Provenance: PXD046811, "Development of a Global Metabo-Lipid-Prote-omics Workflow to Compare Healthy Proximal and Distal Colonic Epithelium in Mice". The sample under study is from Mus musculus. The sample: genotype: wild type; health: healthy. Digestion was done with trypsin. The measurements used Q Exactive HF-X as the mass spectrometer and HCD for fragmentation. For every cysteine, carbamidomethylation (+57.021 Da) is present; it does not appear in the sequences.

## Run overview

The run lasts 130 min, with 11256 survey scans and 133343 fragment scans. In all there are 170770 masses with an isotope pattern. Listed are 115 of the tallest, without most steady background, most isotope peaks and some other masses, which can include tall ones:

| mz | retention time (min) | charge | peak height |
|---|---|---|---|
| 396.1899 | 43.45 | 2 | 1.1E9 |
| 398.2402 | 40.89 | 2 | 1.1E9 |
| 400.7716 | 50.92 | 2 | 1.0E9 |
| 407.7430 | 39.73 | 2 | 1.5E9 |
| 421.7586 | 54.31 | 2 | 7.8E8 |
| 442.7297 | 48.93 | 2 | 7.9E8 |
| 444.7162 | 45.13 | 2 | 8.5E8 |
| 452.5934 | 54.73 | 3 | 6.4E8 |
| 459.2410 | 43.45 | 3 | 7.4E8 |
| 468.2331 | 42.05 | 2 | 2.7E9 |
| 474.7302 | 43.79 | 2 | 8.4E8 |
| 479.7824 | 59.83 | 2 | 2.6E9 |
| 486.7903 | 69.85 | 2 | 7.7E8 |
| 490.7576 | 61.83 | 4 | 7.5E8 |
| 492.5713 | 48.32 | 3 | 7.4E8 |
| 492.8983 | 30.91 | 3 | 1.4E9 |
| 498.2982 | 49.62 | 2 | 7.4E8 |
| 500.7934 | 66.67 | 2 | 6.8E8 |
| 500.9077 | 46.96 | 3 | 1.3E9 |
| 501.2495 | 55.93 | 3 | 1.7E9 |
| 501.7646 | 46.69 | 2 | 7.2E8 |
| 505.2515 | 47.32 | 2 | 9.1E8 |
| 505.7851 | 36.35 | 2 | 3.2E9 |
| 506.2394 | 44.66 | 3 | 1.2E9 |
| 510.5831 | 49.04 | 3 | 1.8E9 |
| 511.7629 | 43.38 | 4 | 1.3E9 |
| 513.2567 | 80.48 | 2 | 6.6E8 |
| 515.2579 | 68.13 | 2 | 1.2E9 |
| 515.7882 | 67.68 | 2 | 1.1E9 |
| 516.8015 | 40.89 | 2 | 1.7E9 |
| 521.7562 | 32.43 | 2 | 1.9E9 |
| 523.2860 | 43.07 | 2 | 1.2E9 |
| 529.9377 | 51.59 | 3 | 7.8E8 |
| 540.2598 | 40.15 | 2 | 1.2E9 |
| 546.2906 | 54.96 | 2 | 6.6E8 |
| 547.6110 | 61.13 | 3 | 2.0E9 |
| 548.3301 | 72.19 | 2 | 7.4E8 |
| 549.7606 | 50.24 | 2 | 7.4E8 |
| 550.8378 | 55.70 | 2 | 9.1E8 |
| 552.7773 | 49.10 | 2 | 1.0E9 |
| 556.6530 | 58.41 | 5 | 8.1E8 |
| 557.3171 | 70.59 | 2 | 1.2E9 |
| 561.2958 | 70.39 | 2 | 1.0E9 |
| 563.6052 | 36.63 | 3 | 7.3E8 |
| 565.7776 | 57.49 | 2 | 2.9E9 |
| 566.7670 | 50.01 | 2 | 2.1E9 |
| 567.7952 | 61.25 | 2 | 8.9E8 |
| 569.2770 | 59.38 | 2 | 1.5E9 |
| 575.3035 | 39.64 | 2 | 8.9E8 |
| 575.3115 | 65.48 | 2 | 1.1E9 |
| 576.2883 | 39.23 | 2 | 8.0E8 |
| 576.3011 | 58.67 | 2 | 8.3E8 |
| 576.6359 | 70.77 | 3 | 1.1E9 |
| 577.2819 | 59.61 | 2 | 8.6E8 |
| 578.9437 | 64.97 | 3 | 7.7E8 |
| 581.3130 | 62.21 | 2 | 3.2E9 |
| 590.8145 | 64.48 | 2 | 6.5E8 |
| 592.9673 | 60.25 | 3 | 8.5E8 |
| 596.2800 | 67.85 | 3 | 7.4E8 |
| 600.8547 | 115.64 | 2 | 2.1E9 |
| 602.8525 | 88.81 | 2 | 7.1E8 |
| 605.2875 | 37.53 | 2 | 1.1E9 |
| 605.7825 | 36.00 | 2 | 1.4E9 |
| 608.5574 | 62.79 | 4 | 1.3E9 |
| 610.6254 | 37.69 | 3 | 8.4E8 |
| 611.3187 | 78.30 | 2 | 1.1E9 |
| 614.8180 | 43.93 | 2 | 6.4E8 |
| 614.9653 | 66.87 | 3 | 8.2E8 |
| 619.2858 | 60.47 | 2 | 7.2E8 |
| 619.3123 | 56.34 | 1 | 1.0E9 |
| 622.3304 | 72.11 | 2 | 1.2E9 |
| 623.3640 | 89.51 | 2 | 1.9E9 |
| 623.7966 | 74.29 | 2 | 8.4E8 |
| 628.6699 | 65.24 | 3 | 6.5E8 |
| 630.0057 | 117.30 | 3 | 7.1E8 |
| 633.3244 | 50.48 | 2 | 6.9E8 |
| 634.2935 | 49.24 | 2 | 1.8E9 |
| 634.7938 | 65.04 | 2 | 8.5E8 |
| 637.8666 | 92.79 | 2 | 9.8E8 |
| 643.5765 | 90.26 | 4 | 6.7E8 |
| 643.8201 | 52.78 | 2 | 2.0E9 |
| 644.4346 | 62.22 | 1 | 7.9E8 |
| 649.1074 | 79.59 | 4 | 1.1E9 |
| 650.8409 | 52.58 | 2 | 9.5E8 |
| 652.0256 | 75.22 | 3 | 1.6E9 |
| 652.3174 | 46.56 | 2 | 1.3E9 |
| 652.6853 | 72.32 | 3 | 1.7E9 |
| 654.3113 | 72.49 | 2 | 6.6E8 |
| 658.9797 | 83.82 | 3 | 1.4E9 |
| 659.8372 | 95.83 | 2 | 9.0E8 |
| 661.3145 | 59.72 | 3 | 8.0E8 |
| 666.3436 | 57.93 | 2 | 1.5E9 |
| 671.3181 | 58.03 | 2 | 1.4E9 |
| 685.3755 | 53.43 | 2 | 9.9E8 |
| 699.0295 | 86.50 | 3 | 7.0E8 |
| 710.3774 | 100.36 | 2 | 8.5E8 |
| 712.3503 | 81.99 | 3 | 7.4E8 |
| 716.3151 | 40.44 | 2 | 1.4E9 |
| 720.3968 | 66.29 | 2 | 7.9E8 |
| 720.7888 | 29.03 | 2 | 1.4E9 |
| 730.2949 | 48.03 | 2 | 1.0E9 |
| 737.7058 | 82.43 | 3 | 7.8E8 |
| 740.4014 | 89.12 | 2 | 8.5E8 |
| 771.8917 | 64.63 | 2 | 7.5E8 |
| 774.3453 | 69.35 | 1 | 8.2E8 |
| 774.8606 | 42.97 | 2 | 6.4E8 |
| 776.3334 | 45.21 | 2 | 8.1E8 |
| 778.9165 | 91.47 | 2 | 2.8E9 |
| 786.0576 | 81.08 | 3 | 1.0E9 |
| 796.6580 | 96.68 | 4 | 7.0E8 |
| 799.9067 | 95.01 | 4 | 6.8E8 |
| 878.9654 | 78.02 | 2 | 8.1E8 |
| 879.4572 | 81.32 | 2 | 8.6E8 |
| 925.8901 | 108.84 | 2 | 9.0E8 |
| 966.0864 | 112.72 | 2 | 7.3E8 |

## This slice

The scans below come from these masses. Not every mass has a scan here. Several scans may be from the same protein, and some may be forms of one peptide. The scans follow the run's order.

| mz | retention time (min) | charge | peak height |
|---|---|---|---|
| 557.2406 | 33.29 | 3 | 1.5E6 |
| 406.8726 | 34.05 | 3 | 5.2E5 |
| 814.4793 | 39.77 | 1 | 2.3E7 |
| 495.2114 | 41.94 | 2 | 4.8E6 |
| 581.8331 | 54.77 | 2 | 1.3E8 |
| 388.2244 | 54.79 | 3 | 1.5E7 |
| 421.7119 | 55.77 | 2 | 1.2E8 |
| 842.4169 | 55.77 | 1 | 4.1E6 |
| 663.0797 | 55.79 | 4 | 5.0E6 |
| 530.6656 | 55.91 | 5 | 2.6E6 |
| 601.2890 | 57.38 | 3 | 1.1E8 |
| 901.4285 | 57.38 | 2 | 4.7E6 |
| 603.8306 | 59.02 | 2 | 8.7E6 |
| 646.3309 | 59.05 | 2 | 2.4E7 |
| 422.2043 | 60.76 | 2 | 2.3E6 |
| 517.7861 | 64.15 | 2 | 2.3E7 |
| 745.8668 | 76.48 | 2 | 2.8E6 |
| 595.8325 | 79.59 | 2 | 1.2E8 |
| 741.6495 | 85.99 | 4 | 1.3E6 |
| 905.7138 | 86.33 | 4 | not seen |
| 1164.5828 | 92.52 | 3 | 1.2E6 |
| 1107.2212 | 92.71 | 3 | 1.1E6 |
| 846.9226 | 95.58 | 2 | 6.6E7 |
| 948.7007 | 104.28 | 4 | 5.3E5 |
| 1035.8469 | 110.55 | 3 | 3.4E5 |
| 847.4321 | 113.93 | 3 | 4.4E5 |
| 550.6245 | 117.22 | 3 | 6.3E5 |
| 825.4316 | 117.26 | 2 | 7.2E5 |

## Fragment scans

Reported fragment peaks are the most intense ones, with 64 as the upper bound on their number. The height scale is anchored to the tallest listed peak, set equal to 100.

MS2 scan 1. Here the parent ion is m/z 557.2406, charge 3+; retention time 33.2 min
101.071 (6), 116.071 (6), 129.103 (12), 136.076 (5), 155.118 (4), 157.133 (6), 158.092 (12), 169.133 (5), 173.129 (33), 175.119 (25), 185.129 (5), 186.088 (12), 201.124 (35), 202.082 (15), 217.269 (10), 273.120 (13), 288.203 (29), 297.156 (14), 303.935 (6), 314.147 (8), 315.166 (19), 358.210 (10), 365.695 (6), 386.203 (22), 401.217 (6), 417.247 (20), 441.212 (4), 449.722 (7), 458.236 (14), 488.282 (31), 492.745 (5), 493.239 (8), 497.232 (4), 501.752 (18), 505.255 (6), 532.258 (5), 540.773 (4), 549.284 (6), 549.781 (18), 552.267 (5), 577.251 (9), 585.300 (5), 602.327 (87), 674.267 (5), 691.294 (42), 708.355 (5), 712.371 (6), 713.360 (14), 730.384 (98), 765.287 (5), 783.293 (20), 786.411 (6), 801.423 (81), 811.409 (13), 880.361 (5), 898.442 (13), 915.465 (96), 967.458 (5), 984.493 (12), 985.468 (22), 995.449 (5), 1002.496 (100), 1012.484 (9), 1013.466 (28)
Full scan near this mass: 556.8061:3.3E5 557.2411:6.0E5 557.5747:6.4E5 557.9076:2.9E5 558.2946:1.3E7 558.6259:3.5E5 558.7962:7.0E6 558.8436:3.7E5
Peptide candidates:
  SKYCEDPVNCNQR (strong)
From: Isoform 2 of E3 ubiquitin-protein ligase makorin-1 (Mkrn1, Q9QXP6-2)
Annotated peaks: 101.071 imm(Q) | 136.076 imm(Y) | 158.092 y1-NH3 | 175.119 y1 | 577.251 y4 | 674.267 y5-NH3 | 691.294 y5 | 765.287 b6-H2O | 783.293 b6

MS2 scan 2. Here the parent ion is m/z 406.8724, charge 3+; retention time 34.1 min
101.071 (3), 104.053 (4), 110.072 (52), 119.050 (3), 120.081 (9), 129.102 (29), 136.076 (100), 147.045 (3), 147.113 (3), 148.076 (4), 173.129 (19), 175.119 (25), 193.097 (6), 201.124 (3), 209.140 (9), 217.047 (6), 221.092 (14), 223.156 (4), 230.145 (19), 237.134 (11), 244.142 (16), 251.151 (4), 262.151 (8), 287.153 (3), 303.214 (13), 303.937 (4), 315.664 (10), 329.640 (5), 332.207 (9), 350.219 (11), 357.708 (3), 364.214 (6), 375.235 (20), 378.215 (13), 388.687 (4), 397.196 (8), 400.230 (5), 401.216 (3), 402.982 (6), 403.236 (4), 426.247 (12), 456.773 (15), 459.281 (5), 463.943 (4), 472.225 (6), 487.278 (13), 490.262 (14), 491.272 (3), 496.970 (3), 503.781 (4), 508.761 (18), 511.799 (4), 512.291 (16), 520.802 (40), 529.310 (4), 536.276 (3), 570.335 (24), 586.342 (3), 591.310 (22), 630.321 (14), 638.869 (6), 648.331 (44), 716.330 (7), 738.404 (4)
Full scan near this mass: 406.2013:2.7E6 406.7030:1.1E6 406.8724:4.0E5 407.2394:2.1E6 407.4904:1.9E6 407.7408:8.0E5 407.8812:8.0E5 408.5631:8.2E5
Peptide candidates:
  FKLTAHEGCR (moderate)
From: Lethal(2) giant larvae protein homolog 1 (Llgl1, Q80Y17), if the peptide is right
Annotated peaks: 110.072 imm(H) | 120.081 imm(F) | 175.119 y1 | 329.640 y5++ | 472.225 y8++ | 536.276 y9++
Probably co-isolated: HVLHVQLNRPEKR (4+, m/z 407.24): 237.134 b2 | 303.214 y2 | 350.219 b3 | 487.278 b4 | 529.310 y4 | 586.342 b5

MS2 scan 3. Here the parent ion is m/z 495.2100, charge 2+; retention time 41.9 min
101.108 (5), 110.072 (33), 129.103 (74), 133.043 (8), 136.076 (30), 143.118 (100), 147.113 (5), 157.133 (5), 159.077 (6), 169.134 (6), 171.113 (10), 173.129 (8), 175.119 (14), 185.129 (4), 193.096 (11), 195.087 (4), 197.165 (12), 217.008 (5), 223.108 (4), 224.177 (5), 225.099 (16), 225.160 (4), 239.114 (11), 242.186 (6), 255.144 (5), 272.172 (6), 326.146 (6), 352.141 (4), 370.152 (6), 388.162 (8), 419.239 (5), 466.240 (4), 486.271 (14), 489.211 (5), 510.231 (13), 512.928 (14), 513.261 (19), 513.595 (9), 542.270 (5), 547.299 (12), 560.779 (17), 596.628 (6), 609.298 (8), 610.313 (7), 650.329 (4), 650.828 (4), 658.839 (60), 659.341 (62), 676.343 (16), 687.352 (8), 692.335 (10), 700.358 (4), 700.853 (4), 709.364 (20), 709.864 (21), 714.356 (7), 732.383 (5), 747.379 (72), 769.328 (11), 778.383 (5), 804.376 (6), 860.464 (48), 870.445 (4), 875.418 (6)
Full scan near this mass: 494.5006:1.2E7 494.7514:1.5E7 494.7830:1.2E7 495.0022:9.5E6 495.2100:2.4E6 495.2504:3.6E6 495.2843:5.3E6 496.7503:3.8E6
Peptide candidates:
  GYCVYGDR (strong)
From: Isoform 2 of E3 ubiquitin-protein ligase makorin-1 (Mkrn1, Q9QXP6-2) (or a close relative)
Annotated peaks: 133.043 imm(C(cam)) | 136.076 imm(Y) | 175.119 y1 | 193.096 a2 | 510.231 y4 | 609.298 y5 | 769.328 y6
Probably co-isolated: KLAEQFPR (2+, m/z 494.78): 242.186 b2 | 272.172 y2 | 419.239 y3 | 547.299 y4 | 676.343 y5 | 747.379 y6 | 860.464 y7

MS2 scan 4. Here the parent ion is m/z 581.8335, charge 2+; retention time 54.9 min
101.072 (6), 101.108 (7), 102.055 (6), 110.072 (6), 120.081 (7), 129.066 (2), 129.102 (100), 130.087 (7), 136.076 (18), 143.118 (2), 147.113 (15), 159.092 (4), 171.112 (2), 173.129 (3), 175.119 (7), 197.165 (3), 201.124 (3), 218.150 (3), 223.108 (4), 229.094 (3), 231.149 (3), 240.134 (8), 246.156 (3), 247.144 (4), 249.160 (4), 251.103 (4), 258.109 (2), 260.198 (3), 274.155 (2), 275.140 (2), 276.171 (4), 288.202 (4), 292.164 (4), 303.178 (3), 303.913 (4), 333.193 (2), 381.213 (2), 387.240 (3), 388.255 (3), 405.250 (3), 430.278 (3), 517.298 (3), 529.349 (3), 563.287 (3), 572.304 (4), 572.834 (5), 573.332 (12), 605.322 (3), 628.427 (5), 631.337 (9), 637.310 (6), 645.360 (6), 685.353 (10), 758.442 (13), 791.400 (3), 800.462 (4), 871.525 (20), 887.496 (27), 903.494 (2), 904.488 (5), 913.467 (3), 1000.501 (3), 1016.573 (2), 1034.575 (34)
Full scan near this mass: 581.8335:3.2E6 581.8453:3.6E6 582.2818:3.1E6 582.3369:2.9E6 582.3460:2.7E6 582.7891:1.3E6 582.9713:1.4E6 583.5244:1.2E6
Peptide candidates:
  KFSGDVVLAAR (very strong)
From: Carbonyl reductase [NADPH] 1 (Cbr1, P48758)
Annotated peaks: 101.108 a1 | 120.081 imm(F) | 175.119 y1 | 246.156 y2 | 276.171 b2 | 430.278 y4 | 529.349 y5 | 572.834 precursor-H2O++ | 800.462 y8 | 887.496 y9
Probably co-isolated: KYLLQEQLK (2+, m/z 581.85): 147.113 y1 | 260.198 y2 | 292.164 b2 | 388.255 y3 | 405.250 b3 | 517.298 y4 | 645.360 y5 | 758.442 y6 | 871.525 y7 | 903.494 b7 | 1016.573 b8

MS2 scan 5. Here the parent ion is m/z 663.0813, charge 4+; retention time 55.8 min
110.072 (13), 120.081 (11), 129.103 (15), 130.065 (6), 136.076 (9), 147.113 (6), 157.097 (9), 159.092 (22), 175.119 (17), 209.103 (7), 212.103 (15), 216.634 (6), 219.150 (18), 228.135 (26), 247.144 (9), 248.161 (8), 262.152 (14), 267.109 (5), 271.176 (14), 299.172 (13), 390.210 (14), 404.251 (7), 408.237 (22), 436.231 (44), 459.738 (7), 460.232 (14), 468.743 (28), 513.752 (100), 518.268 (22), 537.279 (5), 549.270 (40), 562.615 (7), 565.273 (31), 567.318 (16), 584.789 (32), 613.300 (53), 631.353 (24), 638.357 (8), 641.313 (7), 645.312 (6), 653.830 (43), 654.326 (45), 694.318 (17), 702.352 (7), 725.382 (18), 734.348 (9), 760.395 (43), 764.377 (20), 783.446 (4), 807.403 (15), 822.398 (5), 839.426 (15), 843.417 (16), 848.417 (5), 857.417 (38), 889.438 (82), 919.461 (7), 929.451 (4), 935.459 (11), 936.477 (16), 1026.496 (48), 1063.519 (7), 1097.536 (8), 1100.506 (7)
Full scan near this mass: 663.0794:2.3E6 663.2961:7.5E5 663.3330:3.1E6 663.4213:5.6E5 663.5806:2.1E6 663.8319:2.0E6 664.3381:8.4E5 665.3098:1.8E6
Peptide candidates:
  FVEDTKKGVHAEEGWPNSAYGVTK (strong)
From: Carbonyl reductase [NADPH] 1 (Cbr1, P48758)
Annotated peaks: 110.072 imm(H) | 120.081 imm(F) | 129.103 y1-H2O | 136.076 imm(Y) | 147.113 y1 | 159.092 imm(W) | 219.150 a2 | 247.144 b2 | 248.161 y2 | 404.251 y4 | 459.738 y9-H2O++ | 460.232 y9-NH3++ | 468.743 y9++ | 567.318 y5 | 638.357 y6 | 702.352 b6-H2O | 725.382 y7 | 764.377 b14++ | 822.398 y8-NH3 | 839.426 y8 | 848.417 b15-H2O++ | 857.417 b15++ | 919.461 y9-NH3 | 936.477 y9

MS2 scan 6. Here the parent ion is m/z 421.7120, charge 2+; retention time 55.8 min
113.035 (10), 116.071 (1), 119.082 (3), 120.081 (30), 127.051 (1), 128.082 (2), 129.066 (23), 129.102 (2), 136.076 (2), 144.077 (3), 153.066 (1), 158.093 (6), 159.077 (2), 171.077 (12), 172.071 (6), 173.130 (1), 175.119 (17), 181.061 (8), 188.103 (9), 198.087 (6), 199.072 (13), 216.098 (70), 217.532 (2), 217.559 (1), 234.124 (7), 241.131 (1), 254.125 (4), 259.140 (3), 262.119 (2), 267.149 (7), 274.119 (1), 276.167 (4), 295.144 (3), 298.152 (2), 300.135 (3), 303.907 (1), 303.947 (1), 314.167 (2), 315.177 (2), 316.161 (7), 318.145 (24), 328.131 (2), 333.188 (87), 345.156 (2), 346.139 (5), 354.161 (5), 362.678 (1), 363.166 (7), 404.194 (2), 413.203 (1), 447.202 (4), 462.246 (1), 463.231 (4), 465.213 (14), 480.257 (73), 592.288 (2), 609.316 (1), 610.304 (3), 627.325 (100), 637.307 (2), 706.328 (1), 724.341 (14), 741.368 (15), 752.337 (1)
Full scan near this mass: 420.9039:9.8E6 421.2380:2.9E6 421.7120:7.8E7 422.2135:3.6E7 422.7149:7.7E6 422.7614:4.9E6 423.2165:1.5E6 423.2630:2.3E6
Peptide candidates:
  TNFFGTR (very strong)
From: Carbonyl reductase [NADPH] 1 (Cbr1, P48758)
Annotated peaks: 120.081 imm(F) | 158.093 y1-NH3 | 159.077 internal-GT | 175.119 y1 | 188.103 a2 | 198.087 b2-H2O | 199.072 b2-NH3 | 216.098 b2 | 234.124 internal-NF-CO | 259.140 y2-NH3 | 262.119 internal-NF | 267.149 internal-FF-CO | 276.167 y2 | 295.144 internal-FF | 314.167 y5++ | 315.177 y3-H2O | 316.161 y3-NH3 | 333.188 y3 | 345.156 b3-H2O | 346.139 b3-NH3 | 362.678 y6-NH3++ | 363.166 b3 | 413.203 precursor-NH3++ | 462.246 y4-H2O | 463.231 y4-NH3 | 480.257 y4 | 609.316 y5-H2O | 610.304 y5-NH3 | 627.325 y5 | 724.341 y6-NH3 | 741.368 y6

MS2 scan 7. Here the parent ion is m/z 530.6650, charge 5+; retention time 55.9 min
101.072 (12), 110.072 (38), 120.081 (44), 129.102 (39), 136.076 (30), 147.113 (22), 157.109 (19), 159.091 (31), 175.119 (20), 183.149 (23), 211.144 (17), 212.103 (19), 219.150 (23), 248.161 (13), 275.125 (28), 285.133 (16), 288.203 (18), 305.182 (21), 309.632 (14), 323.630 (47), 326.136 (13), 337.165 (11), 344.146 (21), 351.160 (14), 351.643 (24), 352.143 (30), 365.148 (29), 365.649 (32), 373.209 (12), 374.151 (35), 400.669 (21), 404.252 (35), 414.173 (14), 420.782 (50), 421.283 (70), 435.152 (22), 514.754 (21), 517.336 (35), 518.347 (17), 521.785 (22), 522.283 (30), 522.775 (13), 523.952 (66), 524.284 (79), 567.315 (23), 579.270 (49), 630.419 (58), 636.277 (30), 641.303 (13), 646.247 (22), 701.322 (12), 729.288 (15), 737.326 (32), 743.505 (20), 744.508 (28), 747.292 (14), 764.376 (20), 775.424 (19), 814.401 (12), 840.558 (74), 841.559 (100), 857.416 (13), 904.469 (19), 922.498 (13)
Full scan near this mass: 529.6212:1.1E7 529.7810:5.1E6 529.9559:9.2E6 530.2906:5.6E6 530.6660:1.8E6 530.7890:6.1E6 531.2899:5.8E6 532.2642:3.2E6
The same neutral mass as scan 5, in a different charge state and at about the same time. The peaks in common include that scan's b14++, b15++, y1, y2, y4 and y5.
Peptide candidates:
  FVEDTKKGVHAEEGWPNSAYGVTK (strong)
From: Carbonyl reductase [NADPH] 1 (Cbr1, P48758)
Annotated peaks: 110.072 imm(H) | 120.081 imm(F) | 129.102 y1-H2O | 136.076 imm(Y) | 147.113 y1 | 159.091 imm(W) | 219.150 a2 | 248.161 y2 | 404.252 y4 | 567.315 y5 | 764.376 b14++ | 857.416 b15++

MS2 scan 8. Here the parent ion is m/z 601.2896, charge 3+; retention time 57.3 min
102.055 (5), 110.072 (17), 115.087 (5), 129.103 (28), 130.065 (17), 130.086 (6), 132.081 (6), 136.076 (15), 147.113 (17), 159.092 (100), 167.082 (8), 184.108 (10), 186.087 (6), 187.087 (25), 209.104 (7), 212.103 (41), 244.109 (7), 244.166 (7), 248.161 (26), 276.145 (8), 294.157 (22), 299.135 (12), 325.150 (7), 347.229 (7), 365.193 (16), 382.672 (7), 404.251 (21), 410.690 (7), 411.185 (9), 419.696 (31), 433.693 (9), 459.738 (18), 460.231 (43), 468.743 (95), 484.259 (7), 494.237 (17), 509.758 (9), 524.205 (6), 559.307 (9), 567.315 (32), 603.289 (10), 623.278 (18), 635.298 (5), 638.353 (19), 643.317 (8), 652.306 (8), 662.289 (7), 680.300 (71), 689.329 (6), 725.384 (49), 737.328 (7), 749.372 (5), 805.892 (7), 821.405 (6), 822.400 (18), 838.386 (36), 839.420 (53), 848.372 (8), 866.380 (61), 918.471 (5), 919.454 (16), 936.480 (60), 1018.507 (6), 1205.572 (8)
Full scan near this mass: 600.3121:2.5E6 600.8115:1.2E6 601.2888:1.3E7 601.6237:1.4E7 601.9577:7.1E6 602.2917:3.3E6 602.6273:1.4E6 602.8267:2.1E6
Against scan 7, the neutral mass is about 847.44 Da lighter. Recurring here: that scan's y1, y2, y4 and y5. Moved by the same mass, divided by the ion's charge: that scan's b15++ to 433.693 (b8++ here).
Peptide candidates:
  GVHAEEGWPNSAYGVTK (very strong)
From: Carbonyl reductase [NADPH] 1 (Cbr1, P48758)
Annotated peaks: 102.055 imm(E) | 110.072 imm(H) | 129.103 a2 | 130.086 y1-NH3 | 136.076 imm(Y) | 147.113 y1 | 159.092 imm(W) | 184.108 internal-PN-CO | 209.104 internal-HA | 212.103 internal-PN | 244.109 internal-GW | 248.161 y2 | 276.145 b3-H2O | 294.157 b3 | 299.135 internal-PNS | 347.229 y3 | 365.193 b4 | 404.251 y4 | 433.693 b8++ | 459.738 y9-H2O++ | 460.231 y9-NH3++ | 468.743 y9++ | 494.237 b5 | 567.315 y5 | 623.278 b6 | 638.353 y6 | 652.306 a7 | 662.289 b7-H2O | 680.300 b7 | 725.384 y7 | 822.400 y8-NH3 | 838.386 a8 | 839.420 y8 | 848.372 b8-H2O | 866.380 b8 | 918.471 y9-H2O | 919.454 y9-NH3 | 936.480 y9

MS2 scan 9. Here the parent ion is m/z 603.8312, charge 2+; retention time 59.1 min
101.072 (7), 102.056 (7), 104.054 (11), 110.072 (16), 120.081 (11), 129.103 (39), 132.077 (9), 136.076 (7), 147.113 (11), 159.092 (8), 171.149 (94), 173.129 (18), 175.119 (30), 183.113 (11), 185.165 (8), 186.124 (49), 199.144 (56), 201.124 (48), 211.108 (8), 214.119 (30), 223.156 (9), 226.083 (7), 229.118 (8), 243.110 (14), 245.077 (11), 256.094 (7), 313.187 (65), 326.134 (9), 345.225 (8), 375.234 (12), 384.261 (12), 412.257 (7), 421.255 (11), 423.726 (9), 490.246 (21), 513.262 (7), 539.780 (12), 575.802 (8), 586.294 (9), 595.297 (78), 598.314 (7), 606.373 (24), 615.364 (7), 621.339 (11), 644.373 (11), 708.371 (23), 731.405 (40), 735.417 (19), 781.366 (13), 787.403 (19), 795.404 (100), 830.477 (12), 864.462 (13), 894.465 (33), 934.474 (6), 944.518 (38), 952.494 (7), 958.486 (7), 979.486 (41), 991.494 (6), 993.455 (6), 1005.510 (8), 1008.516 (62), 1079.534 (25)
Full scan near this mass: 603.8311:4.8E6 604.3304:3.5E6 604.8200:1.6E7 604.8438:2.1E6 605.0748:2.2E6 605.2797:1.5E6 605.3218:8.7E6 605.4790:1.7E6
Peptide candidates:
  VVNVSSM(ox)VSLR (very strong)
From: Carbonyl reductase [NADPH] 1 (Cbr1, P48758)
Annotated peaks: 104.054 imm(M) | 171.149 a2 | 175.119 y1 | 199.144 b2 | 313.187 b3 | 375.234 y3 | 384.261 a4 | 412.257 b4 | 621.339 y5 | 644.373 y6-CH4SO | 708.371 y6 | 731.405 y7-CH4SO | 795.404 y7 | 830.477 y8-CH4SO | 894.465 y8 | 944.518 y9-CH4SO | 991.494 y9-NH3 | 1008.516 y9

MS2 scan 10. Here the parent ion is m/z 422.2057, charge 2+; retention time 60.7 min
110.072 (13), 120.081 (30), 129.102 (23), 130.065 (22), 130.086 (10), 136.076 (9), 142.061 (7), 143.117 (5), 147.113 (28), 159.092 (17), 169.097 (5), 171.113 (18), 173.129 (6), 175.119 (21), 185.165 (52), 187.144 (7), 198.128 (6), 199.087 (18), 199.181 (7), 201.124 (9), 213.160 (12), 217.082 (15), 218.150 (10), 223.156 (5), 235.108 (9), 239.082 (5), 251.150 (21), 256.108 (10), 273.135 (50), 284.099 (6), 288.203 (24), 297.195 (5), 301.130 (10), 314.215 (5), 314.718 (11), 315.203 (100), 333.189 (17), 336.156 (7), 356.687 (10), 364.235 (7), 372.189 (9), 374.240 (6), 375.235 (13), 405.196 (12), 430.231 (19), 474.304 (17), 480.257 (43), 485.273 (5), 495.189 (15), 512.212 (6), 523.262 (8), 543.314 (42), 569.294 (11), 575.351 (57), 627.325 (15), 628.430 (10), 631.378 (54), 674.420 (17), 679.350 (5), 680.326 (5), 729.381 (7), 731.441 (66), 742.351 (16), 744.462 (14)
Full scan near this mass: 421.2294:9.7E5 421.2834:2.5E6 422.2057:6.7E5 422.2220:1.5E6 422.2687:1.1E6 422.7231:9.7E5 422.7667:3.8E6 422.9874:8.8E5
Compared with scan 6, the neutral mass is about 0.99 Da heavier. Recurring here: that scan's y1, y3, y4 and y5. Shifted by that mass: that scan's b2 to 217.082, y6 to 742.351.
Peptide candidates:
  TN(deam)FFGTR (strong)
From: Carbonyl reductase [NADPH] 1 (Cbr1, P48758)
Annotated peaks: 120.081 imm(F) | 175.119 y1 | 217.082 b2 | 333.189 y3 | 336.156 a3 | 480.257 y4 | 627.325 y5 | 742.351 y6

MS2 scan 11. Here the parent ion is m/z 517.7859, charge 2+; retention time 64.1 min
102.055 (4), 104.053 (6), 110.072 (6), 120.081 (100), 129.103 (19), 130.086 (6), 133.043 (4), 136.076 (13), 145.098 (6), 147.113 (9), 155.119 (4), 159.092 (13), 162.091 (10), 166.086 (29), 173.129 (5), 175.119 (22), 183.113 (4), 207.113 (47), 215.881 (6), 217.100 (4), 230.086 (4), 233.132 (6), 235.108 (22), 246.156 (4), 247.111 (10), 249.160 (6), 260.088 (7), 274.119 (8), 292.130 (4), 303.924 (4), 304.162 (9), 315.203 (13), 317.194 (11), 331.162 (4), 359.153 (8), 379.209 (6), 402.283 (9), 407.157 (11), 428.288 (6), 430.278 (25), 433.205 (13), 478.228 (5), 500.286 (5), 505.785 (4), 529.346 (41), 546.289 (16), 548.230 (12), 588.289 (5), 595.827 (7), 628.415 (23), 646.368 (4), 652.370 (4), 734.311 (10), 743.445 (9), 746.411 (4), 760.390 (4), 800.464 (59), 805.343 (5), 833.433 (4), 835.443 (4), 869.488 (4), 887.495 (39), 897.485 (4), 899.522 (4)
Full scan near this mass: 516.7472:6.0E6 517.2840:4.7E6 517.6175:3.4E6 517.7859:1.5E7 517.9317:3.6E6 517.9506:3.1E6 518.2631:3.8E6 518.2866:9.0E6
Compared with scan 4, this peptide measures about 128.10 Da lighter. The peaks in common include scan 4's y1, y2, y4, y5, y8 and y9.
Peptide candidates:
  FSGDVVLAAR (very strong)
From: Carbonyl reductase [NADPH] 1 (Cbr1, P48758)
Annotated peaks: 120.081 imm(F) | 175.119 y1 | 207.113 a2 | 217.100 b2-H2O | 235.108 b2 | 246.156 y2 | 260.088 internal-SGD | 274.119 b3-H2O | 292.130 b3 | 317.194 y3 | 407.157 b4 | 430.278 y4 | 529.346 y5 | 628.415 y6 | 743.445 y7 | 800.464 y8 | 869.488 y9-H2O | 887.495 y9

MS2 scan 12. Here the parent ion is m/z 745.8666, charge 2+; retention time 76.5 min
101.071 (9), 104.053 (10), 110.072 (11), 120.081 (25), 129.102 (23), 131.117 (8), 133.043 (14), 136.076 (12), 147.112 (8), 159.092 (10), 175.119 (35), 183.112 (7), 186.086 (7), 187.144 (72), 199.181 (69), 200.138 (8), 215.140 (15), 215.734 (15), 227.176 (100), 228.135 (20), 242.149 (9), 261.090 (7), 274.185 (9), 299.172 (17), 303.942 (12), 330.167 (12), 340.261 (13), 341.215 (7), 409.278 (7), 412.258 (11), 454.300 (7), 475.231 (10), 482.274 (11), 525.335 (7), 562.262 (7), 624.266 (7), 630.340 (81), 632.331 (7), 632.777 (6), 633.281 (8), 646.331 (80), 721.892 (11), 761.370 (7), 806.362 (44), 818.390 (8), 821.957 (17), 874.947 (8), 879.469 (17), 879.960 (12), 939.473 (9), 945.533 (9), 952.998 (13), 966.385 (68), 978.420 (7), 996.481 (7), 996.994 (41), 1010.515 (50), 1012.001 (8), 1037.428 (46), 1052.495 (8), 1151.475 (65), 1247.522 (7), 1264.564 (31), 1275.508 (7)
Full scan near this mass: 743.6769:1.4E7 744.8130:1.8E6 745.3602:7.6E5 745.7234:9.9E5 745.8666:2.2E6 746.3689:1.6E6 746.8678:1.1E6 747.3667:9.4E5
Peptide candidates:
  ILLNACCPGW(diox)VR (strong)
From: Carbonyl reductase [NADPH] 1 (Cbr1, P48758)
Annotated peaks: 133.043 imm(C(cam)) | 159.092 imm(W) | 175.119 y1 | 186.086 internal-NA | 199.181 a2 | 200.138 internal-LN-CO | 227.176 b2 | 228.135 internal-LN | 274.185 y2 | 299.172 internal-LNA | 340.261 b3 | 412.258 internal-LLNA | 454.300 b4 | 475.231 y3-NH3 | 525.335 b5 | 624.266 y10-NH3++ | 632.777 y10++ | 633.281 y10++ M+1 | 646.331 y5 | 806.362 y6 | 966.385 y7 | 1037.428 y8 | 1151.475 y9 | 1247.522 y10-NH3 | 1264.564 y10

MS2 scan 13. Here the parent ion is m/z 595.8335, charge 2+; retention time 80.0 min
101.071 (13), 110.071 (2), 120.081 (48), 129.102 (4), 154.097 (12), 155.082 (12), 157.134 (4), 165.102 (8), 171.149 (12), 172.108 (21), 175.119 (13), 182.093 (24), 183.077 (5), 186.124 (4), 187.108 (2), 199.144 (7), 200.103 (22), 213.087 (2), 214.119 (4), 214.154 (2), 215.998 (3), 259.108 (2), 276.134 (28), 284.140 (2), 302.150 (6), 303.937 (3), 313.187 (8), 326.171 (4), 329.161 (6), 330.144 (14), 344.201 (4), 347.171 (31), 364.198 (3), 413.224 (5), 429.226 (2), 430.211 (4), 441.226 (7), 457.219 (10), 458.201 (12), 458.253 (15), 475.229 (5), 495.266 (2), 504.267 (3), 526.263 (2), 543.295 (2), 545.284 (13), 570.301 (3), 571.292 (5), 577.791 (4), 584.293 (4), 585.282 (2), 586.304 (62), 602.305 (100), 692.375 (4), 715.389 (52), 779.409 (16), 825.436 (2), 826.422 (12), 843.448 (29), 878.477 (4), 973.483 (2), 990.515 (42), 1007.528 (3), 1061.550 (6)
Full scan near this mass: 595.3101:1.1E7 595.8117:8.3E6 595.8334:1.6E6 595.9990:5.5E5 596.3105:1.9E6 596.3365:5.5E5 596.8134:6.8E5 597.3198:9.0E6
Relative to scan 9, the neutral mass is about 16.00 Da lighter. Recurring here: that scan's b2, b3 and y1. Moved by the same mass: that scan's y6 to 692.375, y7 to 779.409, y8 to 878.477.
Peptide candidates:
  VVNVSSMVSLR (strong)
From: Carbonyl reductase [NADPH] 1 (Cbr1, P48758)
Annotated peaks: 171.149 a2 | 175.119 y1 | 199.144 b2 | 313.187 b3 | 692.375 y6 | 779.409 y7 | 878.477 y8
Probably co-isolated: QAFQIGSPWR (2+, m/z 595.31): 200.103 b2 | 347.171 b3 | 458.253 y3 | 475.229 b4 | 545.284 y4 | 602.305 y5 | 715.389 y6 | 843.448 y7 | 990.515 y8 | 1061.550 y9

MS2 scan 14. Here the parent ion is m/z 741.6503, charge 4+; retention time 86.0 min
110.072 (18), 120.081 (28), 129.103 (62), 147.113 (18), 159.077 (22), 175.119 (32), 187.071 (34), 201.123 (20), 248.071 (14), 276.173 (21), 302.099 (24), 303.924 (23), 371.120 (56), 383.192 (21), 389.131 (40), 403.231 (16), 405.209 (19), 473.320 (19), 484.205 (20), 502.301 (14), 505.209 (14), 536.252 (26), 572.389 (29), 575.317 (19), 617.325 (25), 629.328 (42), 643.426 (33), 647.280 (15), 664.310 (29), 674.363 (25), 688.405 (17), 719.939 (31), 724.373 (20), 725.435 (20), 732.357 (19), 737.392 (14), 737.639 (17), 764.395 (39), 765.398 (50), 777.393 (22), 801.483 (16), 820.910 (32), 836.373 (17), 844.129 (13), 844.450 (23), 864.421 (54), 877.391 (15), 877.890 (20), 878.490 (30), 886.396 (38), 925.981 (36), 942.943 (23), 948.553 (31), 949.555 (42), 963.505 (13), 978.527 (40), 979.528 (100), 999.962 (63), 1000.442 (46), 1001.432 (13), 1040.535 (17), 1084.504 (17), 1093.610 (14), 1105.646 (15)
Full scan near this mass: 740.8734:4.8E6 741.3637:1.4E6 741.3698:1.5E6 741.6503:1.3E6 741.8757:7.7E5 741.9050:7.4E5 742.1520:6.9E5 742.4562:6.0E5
Peptide candidates:
  ASFKPAEDLCTLHVAPILDNQAVAVKR (strong)
From: Podocalyxin (Podxl, Q9R0M4)
Annotated peaks: 110.072 imm(H) | 120.081 imm(F) | 159.077 b2 | 175.119 y1 | 473.320 y4 | 572.389 y5 | 643.426 y6 | 737.392 precursor-NH3++++ | 737.639 precursor-NH3++++ M+1 | 820.910 b15++ | 844.129 y23+++ | 925.981 b17++

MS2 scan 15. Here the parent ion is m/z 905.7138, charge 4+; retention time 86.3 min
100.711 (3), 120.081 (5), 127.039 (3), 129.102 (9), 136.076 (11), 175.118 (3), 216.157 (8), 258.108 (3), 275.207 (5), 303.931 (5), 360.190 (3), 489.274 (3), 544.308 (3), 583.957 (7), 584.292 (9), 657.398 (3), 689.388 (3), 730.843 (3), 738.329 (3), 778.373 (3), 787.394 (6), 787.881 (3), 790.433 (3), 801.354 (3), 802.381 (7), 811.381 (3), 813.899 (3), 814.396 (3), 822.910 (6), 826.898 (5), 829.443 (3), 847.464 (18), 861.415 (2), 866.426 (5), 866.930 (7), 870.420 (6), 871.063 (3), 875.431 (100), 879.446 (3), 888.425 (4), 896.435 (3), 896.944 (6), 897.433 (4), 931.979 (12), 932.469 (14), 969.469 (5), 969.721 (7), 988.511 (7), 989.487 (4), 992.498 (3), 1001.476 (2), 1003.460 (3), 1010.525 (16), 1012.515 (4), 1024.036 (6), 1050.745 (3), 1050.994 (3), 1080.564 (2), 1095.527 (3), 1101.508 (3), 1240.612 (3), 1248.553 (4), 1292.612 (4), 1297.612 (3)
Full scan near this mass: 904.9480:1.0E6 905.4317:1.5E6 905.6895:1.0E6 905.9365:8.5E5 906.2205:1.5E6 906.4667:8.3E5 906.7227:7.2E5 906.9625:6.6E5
Peptide candidates:
  ATKSPEEGAETPVYLALLPPDAEGPHGQFVQDKK (strong)
From: Carbonyl reductase [NADPH] 1 (Cbr1, P48758)
Annotated peaks: 120.081 imm(F) | 129.102 y1-H2O | 136.076 imm(Y) | 258.108 internal-EGA | 275.207 y2 | 360.190 internal-PVY | 583.957 y16+++ | 584.292 y16+++ M+1 | 657.398 internal-PVYLAL | 730.843 b14++ | 778.373 y14++ | 787.394 b15++ | 813.899 b16-H2O++ | 814.396 b16-NH3++ | 822.910 b16++ | 826.898 y15++ | 866.426 y16-H2O++ | 866.930 y16-NH3++ | 875.431 y16++ | 879.446 b17++ | 931.979 y17++ | 932.469 y8-NH3 | 988.511 y18++ | 1024.036 y19++ | 1080.564 y20++ | 1101.508 b11 | 1297.612 b13

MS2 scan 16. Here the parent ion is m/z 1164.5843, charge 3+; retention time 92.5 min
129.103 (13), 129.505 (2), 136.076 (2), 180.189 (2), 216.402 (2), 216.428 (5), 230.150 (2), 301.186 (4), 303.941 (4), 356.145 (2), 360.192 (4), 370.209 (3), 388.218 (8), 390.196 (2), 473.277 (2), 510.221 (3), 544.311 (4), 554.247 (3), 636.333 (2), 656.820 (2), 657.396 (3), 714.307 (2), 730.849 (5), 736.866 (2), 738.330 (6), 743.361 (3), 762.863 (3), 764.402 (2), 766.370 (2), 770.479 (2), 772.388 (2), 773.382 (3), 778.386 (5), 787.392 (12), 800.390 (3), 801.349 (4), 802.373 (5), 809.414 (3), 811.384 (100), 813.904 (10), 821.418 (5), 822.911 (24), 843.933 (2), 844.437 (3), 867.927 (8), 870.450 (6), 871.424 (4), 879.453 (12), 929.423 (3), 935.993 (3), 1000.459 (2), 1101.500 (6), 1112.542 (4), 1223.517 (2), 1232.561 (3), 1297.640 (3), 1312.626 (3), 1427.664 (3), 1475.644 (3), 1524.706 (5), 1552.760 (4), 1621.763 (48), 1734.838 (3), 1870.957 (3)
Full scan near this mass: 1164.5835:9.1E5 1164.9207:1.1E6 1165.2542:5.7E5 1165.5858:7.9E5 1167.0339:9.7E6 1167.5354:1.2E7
Against scan 15, the neutral mass is about 128.10 Da lighter. Recurring here: that scan's b11, b13, b14++, b15++, b16++ and b17++. Shifted by that mass, divided by the ion's charge: that scan's y15++ to 762.863 (y14++ here), y16++ to 811.384 (y15++ here), y17++ to 867.927 (y16++ here).
Peptide candidates:
  ATKSPEEGAETPVYLALLPPDAEGPHGQFVQDK (very strong)
From: Carbonyl reductase [NADPH] 1 (Cbr1, P48758)
Annotated peaks: 129.103 y1-H2O | 136.076 imm(Y) | 230.150 internal-TK | 301.186 b3 | 356.145 internal-PEE | 360.192 internal-PVY | 370.209 b4-H2O | 388.218 b4 | 390.196 y3 | 473.277 internal-PVYL | 510.221 internal-PPDAE | 544.311 internal-PVYLA | 636.333 y5 | 656.820 y12++ | 657.396 internal-PVYLAL | 730.849 b14++ | 743.361 b7 | 762.863 y14++ | 764.402 y6 | 772.388 a8 | 778.386 b15-H2O++ | 787.392 b15++ | 800.390 b8 | 802.373 y15-H2O++ | 811.384 y15++ | 813.904 b16-H2O++ | 821.418 y7 | 822.911 b16++ | 867.927 y16++ | 870.450 b17-H2O++ | 871.424 b9 | 879.453 b17++ | 935.993 b18++ | 1000.459 b10 | 1101.500 b11 | 1112.542 y10 | 1297.640 b13 | 1312.626 y12 | 1427.664 y13 | 1524.706 y14 | 1552.760 y29++ | 1621.763 y15 | 1734.838 y16 | 1870.957 b18

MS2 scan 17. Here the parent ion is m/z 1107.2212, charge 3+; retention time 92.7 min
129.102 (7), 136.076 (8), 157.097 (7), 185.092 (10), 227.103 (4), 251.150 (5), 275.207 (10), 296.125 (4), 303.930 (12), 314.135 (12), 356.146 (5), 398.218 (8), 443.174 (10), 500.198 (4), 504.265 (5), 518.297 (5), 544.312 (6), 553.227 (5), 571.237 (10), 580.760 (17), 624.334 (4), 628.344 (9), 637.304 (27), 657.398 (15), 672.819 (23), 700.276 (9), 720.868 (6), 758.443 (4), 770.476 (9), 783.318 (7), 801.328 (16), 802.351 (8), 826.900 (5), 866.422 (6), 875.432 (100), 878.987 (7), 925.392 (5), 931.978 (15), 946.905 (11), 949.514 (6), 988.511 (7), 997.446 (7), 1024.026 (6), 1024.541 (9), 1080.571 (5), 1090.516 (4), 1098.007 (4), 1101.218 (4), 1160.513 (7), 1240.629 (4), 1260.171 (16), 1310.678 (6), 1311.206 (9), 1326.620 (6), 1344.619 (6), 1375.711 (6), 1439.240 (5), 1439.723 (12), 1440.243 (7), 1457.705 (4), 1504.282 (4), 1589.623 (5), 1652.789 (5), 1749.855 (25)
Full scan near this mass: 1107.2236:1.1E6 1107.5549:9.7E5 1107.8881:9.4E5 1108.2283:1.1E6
Against scan 15, this peptide measures about 300.18 Da lighter. The peaks in common include that scan's y2, y15++, y16++, y17++, y18++, y19++ and y20++. Moved by the same mass: that scan's b11 to 801.328 (b8 here), b13 to 997.446 (b10 here).
Peptide candidates:
  SPEEGAETPVYLALLPPDAEGPHGQFVQDKK (very strong)
From: Carbonyl reductase [NADPH] 1 (Cbr1, P48758)
Annotated peaks: 129.102 y1-H2O | 136.076 imm(Y) | 157.097 a2 | 185.092 b2 | 227.103 internal-PE | 275.207 y2 | 296.125 b3-H2O | 314.135 b3 | 356.146 internal-PEE | 443.174 b4 | 500.198 b5 | 518.297 y4 | 544.312 internal-PVYLA | 553.227 b6-H2O | 571.237 b6 | 657.398 internal-PVYLAL | 700.276 b7 | 720.868 y13++ | 783.318 b8-H2O | 801.328 b8 | 826.900 y15++ | 866.422 y16-H2O++ | 875.432 y16++ | 931.978 y17++ | 949.514 y8 | 988.511 y18++ | 997.446 b10 | 1024.026 y19++ | 1080.571 y20++ | 1101.218 precursor-H2O+++ | 1160.513 b11 | 1240.629 y11 | 1260.171 y23++ | 1310.678 y24++ | 1326.620 b13-H2O | 1344.619 b13 | 1439.240 y27++ | 1439.723 b14-H2O | 1457.705 b14 | 1652.789 y15 | 1749.855 y16

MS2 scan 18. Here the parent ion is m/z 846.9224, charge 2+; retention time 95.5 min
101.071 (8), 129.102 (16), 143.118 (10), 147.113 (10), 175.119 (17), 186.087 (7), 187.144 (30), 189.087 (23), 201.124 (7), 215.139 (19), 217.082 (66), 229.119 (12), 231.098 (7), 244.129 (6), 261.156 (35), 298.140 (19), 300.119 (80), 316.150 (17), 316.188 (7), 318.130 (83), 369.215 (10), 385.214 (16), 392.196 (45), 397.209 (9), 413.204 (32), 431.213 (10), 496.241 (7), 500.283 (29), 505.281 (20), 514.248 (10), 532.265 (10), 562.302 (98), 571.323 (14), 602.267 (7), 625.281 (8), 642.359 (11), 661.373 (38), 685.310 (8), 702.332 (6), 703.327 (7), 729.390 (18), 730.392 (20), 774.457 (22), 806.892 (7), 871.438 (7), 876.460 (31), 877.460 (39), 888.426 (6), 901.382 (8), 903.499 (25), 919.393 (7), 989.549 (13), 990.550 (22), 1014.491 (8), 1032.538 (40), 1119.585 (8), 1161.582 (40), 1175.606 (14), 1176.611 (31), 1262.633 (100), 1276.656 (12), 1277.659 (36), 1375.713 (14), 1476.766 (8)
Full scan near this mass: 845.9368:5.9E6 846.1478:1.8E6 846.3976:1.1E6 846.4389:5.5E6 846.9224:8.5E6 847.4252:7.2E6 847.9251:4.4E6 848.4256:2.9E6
Peptide candidates:
  SETITEEELVGLMNK (very strong)
From: Carbonyl reductase [NADPH] 1 (Cbr1, P48758)
Annotated peaks: 129.102 y1-H2O | 147.113 y1 | 187.144 internal-TI-CO | 189.087 a2 | 215.139 internal-TI | 217.082 b2 | 231.098 internal-ET | 244.129 y2-NH3 | 261.156 y2 | 300.119 b3-H2O | 316.188 internal-TIT | 318.130 b3 | 392.196 y3 | 413.204 b4-H2O | 431.213 b4 | 505.281 y4 | 514.248 b5-H2O | 532.265 b5 | 562.302 y5 | 661.373 y6 | 774.457 y7 | 901.382 b8-H2O | 903.499 y8 | 919.393 b8 | 1032.538 y9 | 1161.582 y10 | 1262.633 y11 | 1375.713 y12 | 1476.766 y13
Probably co-isolated: IDSVTGEIFSAAPLDR (2+, m/z 845.93): 175.119 y1 | 229.119 b2 | 316.150 b3 | 500.283 y4 | 571.323 y5 | 642.359 y6 | 702.332 b7 | 729.390 y7 | 876.460 y8 | 989.549 y9 | 1175.606 y11 | 1276.656 y12

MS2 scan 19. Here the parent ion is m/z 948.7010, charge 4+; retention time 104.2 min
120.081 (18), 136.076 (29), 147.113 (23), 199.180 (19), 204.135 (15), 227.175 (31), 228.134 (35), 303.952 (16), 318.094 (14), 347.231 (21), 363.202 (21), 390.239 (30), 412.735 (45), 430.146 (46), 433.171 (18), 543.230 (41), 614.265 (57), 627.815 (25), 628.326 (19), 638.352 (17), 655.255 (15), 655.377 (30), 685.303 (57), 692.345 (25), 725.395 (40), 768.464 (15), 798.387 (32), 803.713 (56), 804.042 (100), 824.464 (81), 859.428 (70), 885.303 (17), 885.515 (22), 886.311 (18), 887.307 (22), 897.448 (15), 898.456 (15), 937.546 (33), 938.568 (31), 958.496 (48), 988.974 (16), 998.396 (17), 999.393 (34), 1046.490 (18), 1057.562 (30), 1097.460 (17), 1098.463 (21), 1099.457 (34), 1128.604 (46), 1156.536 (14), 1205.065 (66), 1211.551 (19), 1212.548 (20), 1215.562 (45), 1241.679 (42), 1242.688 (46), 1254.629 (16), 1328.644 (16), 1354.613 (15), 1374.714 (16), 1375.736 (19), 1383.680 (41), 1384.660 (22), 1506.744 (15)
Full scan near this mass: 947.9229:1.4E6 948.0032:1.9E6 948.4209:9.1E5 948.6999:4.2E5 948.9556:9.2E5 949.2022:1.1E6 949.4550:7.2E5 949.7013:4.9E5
Peptide candidates:
  PTRSPSVVISDDEPGYDLDLFCIPNHYAEDLEK (strong)
From: Hypoxanthine-guanine phosphoribosyltransferase (Hprt1, P00493)
Annotated peaks: 120.081 imm(F) | 136.076 imm(Y) | 147.113 y1 | 318.094 internal-SDD | 363.202 b7++ | 412.735 b8++ | 433.171 internal-PGYD | 627.815 b12++ | 692.345 b13++ | 725.395 b7 | 803.713 y20+++ | 804.042 y20+++ M+1 | 824.464 b8 | 937.546 b9 | 988.974 y16++ | 1046.490 y17++ | 1156.536 y19++ | 1205.065 y20++ | 1215.562 y10 | 1254.629 b12 | 1328.644 y11 | 1383.680 b13

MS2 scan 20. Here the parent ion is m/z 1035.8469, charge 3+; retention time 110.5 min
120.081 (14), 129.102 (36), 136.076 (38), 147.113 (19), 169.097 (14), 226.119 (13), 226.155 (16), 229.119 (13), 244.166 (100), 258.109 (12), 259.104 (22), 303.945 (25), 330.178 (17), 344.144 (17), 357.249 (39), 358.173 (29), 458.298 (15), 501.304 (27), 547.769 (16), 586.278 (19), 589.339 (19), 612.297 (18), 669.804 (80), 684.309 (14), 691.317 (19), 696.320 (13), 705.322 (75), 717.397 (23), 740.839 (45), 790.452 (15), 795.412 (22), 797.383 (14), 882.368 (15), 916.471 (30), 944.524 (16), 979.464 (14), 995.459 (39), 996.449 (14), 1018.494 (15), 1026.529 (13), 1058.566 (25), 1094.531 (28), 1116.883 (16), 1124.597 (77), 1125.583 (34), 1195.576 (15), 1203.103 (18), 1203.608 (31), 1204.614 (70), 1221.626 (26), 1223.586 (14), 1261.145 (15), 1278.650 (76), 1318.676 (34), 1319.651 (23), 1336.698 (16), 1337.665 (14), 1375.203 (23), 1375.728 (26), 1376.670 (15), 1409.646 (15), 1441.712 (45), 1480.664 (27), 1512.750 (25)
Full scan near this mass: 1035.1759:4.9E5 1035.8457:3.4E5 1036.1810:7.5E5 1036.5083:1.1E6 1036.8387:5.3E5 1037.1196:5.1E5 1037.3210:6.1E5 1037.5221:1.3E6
Peptide candidates:
  ADVIHACDIVEDAAIAYGYNNIQMTLPK (strong)
From: Phenylalanine--tRNA ligase beta subunit (Farsb, Q9WUA2)
Annotated peaks: 129.102 y1-H2O | 136.076 imm(Y) | 147.113 y1 | 226.155 y2-H2O | 229.119 internal-DI | 244.166 y2 | 258.109 internal-DAA | 344.144 internal-VED | 357.249 y3 | 458.298 y4 | 547.769 b10++ | 589.339 y5 | 669.804 b12++ | 696.320 b13-H2O++ | 705.322 b13++ | 717.397 y6 | 740.839 b14++ | 797.383 b15++ | 944.524 y8 | 995.459 b9 | 1058.566 y9 | 1094.531 b10 | 1203.608 y10-H2O | 1204.614 y10-NH3 | 1221.626 y10 | 1278.650 y11 | 1409.646 b13 | 1441.712 y12 | 1480.664 b14 | 1512.750 y13

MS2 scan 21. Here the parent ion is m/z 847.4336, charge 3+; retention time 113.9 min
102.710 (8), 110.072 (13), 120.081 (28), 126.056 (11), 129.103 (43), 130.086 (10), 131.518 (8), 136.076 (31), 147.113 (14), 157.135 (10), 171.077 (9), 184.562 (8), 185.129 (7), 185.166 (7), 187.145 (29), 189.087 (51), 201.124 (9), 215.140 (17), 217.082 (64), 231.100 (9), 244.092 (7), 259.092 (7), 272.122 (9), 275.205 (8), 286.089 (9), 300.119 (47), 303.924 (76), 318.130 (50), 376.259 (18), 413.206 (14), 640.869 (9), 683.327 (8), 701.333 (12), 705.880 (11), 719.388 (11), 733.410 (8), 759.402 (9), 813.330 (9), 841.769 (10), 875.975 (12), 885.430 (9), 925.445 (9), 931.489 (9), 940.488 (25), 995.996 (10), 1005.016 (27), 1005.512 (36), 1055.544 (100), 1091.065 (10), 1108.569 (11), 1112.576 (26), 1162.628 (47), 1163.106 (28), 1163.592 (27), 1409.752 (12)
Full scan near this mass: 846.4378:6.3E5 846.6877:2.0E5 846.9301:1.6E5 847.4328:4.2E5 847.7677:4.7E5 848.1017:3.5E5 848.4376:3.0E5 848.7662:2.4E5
Relative to scan 18, the neutral mass is about 847.45 Da heavier. Shared peaks include that scan's b2, b3 and y1. Shifted by that mass: scan 18's y5 to 1409.752 (y12 here).
Peptide candidates:
  SETITEEELVGLMNKFVEDTKK (very strong)
From: Carbonyl reductase [NADPH] 1 (Cbr1, P48758)
Annotated peaks: 120.081 imm(F) | 129.103 y1-H2O | 130.086 y1-NH3 | 147.113 y1 | 187.145 internal-TI-CO | 189.087 a2 | 215.140 internal-TI | 217.082 b2 | 231.100 internal-ET | 259.092 internal-EE | 275.205 y2 | 300.119 b3-H2O | 318.130 b3 | 376.259 y3 | 413.206 b4-H2O | 719.388 y6 | 841.769 precursor-NH3+++ | 875.975 y15++ | 931.489 y16-H2O++ | 940.488 y16++ | 995.996 y17-H2O++ | 1005.016 y17++ | 1005.512 y17++ M+1 | 1055.544 y18++ | 1162.628 y20++ | 1409.752 y12

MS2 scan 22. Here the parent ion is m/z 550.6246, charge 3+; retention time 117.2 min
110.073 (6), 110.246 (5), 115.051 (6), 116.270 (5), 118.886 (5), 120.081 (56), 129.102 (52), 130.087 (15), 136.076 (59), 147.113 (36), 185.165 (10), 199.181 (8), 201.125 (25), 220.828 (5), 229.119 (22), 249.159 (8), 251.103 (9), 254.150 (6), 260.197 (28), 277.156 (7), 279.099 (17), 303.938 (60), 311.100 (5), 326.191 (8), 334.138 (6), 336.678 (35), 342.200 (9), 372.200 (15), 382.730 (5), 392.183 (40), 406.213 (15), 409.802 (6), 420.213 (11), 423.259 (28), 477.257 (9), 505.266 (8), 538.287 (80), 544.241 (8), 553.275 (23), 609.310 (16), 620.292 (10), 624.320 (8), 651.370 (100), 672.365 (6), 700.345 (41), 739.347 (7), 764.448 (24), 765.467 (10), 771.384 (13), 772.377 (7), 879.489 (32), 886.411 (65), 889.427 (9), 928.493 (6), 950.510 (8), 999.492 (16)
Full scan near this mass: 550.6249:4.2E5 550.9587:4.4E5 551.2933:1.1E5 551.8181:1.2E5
Peptide candidates:
  GGYKFFADLLDYIK (very strong)
From: Hypoxanthine-guanine phosphoribosyltransferase (Hprt1, P00493)
Annotated peaks: 115.051 b2 | 120.081 imm(F) | 129.102 y1-H2O | 130.087 y1-NH3 | 136.076 imm(Y) | 147.113 y1 | 201.125 internal-DL-CO | 229.119 internal-DL | 249.159 internal-YI-CO | 251.103 internal-DY-CO | 260.197 y2 | 277.156 internal-YI | 279.099 internal-DY | 326.191 y5++ | 334.138 internal-FAD | 342.200 internal-DLL | 382.730 y6++ | 392.183 internal-LDY | 406.213 b4 | 423.259 y3 | 505.266 internal-LLDY | 538.287 y4 | 553.275 b5 | 651.370 y5 | 700.345 b6 | 764.448 y6 | 771.384 b7 | 879.489 y7 | 886.411 b8 | 950.510 y8 | 999.492 b9

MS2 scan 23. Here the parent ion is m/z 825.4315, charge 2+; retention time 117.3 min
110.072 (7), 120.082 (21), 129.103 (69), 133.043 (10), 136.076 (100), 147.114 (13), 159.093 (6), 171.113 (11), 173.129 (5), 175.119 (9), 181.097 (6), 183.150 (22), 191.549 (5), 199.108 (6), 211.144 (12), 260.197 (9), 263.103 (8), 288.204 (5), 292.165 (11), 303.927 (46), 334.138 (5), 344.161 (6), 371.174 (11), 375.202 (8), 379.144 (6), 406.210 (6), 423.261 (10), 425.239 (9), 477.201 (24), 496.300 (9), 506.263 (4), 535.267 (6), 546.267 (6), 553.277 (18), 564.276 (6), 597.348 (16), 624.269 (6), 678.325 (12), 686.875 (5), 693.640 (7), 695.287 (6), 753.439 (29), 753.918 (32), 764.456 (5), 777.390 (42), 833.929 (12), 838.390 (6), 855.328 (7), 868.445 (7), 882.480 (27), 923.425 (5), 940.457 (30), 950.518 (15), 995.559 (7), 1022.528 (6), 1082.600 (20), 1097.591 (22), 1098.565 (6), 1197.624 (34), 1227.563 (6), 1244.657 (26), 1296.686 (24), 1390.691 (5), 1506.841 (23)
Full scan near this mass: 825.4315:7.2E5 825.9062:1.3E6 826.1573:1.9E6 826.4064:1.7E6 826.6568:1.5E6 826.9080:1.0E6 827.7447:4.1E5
Same neutral mass as scan 22, at another charge and at about the same time. Shared peaks include that scan's b4, b5, y1, y2, y3, y6 and y8.
Peptide candidates:
  GGYKFFADLLDYIK (very strong)
From: Hypoxanthine-guanine phosphoribosyltransferase (Hprt1, P00493)
Annotated peaks: 120.082 imm(F) | 129.103 y1-H2O | 136.076 imm(Y) | 147.114 y1 | 260.197 y2 | 334.138 internal-FAD | 406.210 b4 | 423.261 y3 | 535.267 b5-H2O | 553.277 b5 | 686.875 y11++ | 764.456 y6 | 950.518 y8 | 1097.591 y9 | 1244.657 y10

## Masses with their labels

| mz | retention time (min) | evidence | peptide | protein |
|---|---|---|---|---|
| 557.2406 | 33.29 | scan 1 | SKYCEDPVNCNQR | Mkrn1 |
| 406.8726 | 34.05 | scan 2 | FKLTAHEGCR (uncertain) | Llgl1, if the peptide is right |
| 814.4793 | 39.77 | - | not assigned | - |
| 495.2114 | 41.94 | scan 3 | GYCVYGDR | Mkrn1 (or a close relative) |
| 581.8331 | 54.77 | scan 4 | KFSGDVVLAAR | Cbr1 |
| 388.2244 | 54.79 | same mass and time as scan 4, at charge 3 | KFSGDVVLAAR | Cbr1 |
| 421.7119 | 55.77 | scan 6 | TNFFGTR | Cbr1 |
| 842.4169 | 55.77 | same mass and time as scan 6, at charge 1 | TNFFGTR | Cbr1 |
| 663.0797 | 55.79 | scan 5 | FVEDTKKGVHAEEGWPNSAYGVTK | Cbr1 |
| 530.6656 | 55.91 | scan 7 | FVEDTKKGVHAEEGWPNSAYGVTK | Cbr1 |
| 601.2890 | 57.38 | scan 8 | GVHAEEGWPNSAYGVTK | Cbr1 |
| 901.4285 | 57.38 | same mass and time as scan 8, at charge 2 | GVHAEEGWPNSAYGVTK | Cbr1 |
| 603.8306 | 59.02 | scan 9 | VVNVSSM(ox)VSLR | Cbr1 |
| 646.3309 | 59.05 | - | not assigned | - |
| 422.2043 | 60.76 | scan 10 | TN(deam)FFGTR | Cbr1 |
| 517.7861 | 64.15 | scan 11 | FSGDVVLAAR | Cbr1 |
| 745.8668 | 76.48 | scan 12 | ILLNACCPGW(diox)VR | Cbr1 |
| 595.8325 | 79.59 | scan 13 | VVNVSSMVSLR | Cbr1 |
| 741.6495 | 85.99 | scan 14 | ASFKPAEDLCTLHVAPILDNQAVAVKR | Podxl |
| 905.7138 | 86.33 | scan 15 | ATKSPEEGAETPVYLALLPPDAEGPHGQFVQDKK | Cbr1 |
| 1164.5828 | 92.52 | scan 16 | ATKSPEEGAETPVYLALLPPDAEGPHGQFVQDK | Cbr1 |
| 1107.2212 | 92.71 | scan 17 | SPEEGAETPVYLALLPPDAEGPHGQFVQDKK | Cbr1 |
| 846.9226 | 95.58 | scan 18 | SETITEEELVGLMNK | Cbr1 |
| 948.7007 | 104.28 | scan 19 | PTRSPSVVISDDEPGYDLDLFCIPNHYAEDLEK | Hprt1 |
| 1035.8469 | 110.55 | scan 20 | ADVIHACDIVEDAAIAYGYNNIQMTLPK | Farsb |
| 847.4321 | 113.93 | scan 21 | SETITEEELVGLMNKFVEDTKK | Cbr1 |
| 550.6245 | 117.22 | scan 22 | GGYKFFADLLDYIK | Hprt1 |
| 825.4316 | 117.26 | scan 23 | GGYKFFADLLDYIK | Hprt1 |

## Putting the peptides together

- Scans 1 and 3: 2 peptides of Isoform 2 of E3 ubiquitin-protein ligase makorin-1 (Mkrn1, Q9QXP6-2). These scans cover residues 96-103 and 182-194 of its 196 residues. 1 of the peptides could also come from a close relative.
- Scans 4, 5, 6, 7, 8, 9, 10, 11, 12, 13, 15, 16, 17, 18 and 21: 12 peptides of Carbonyl reductase [NADPH] 1 (Cbr1, P48758). These scans cover residues 28-38, 113-119, 135-145, 160-198, 221-232 and 240-273 of its 277 residues.
- Scans 19, 22 and 23: 2 peptides of Hypoxanthine-guanine phosphoribosyltransferase (Hprt1, P00493). These scans cover residues 2-34 and 70-83 of its 218 residues.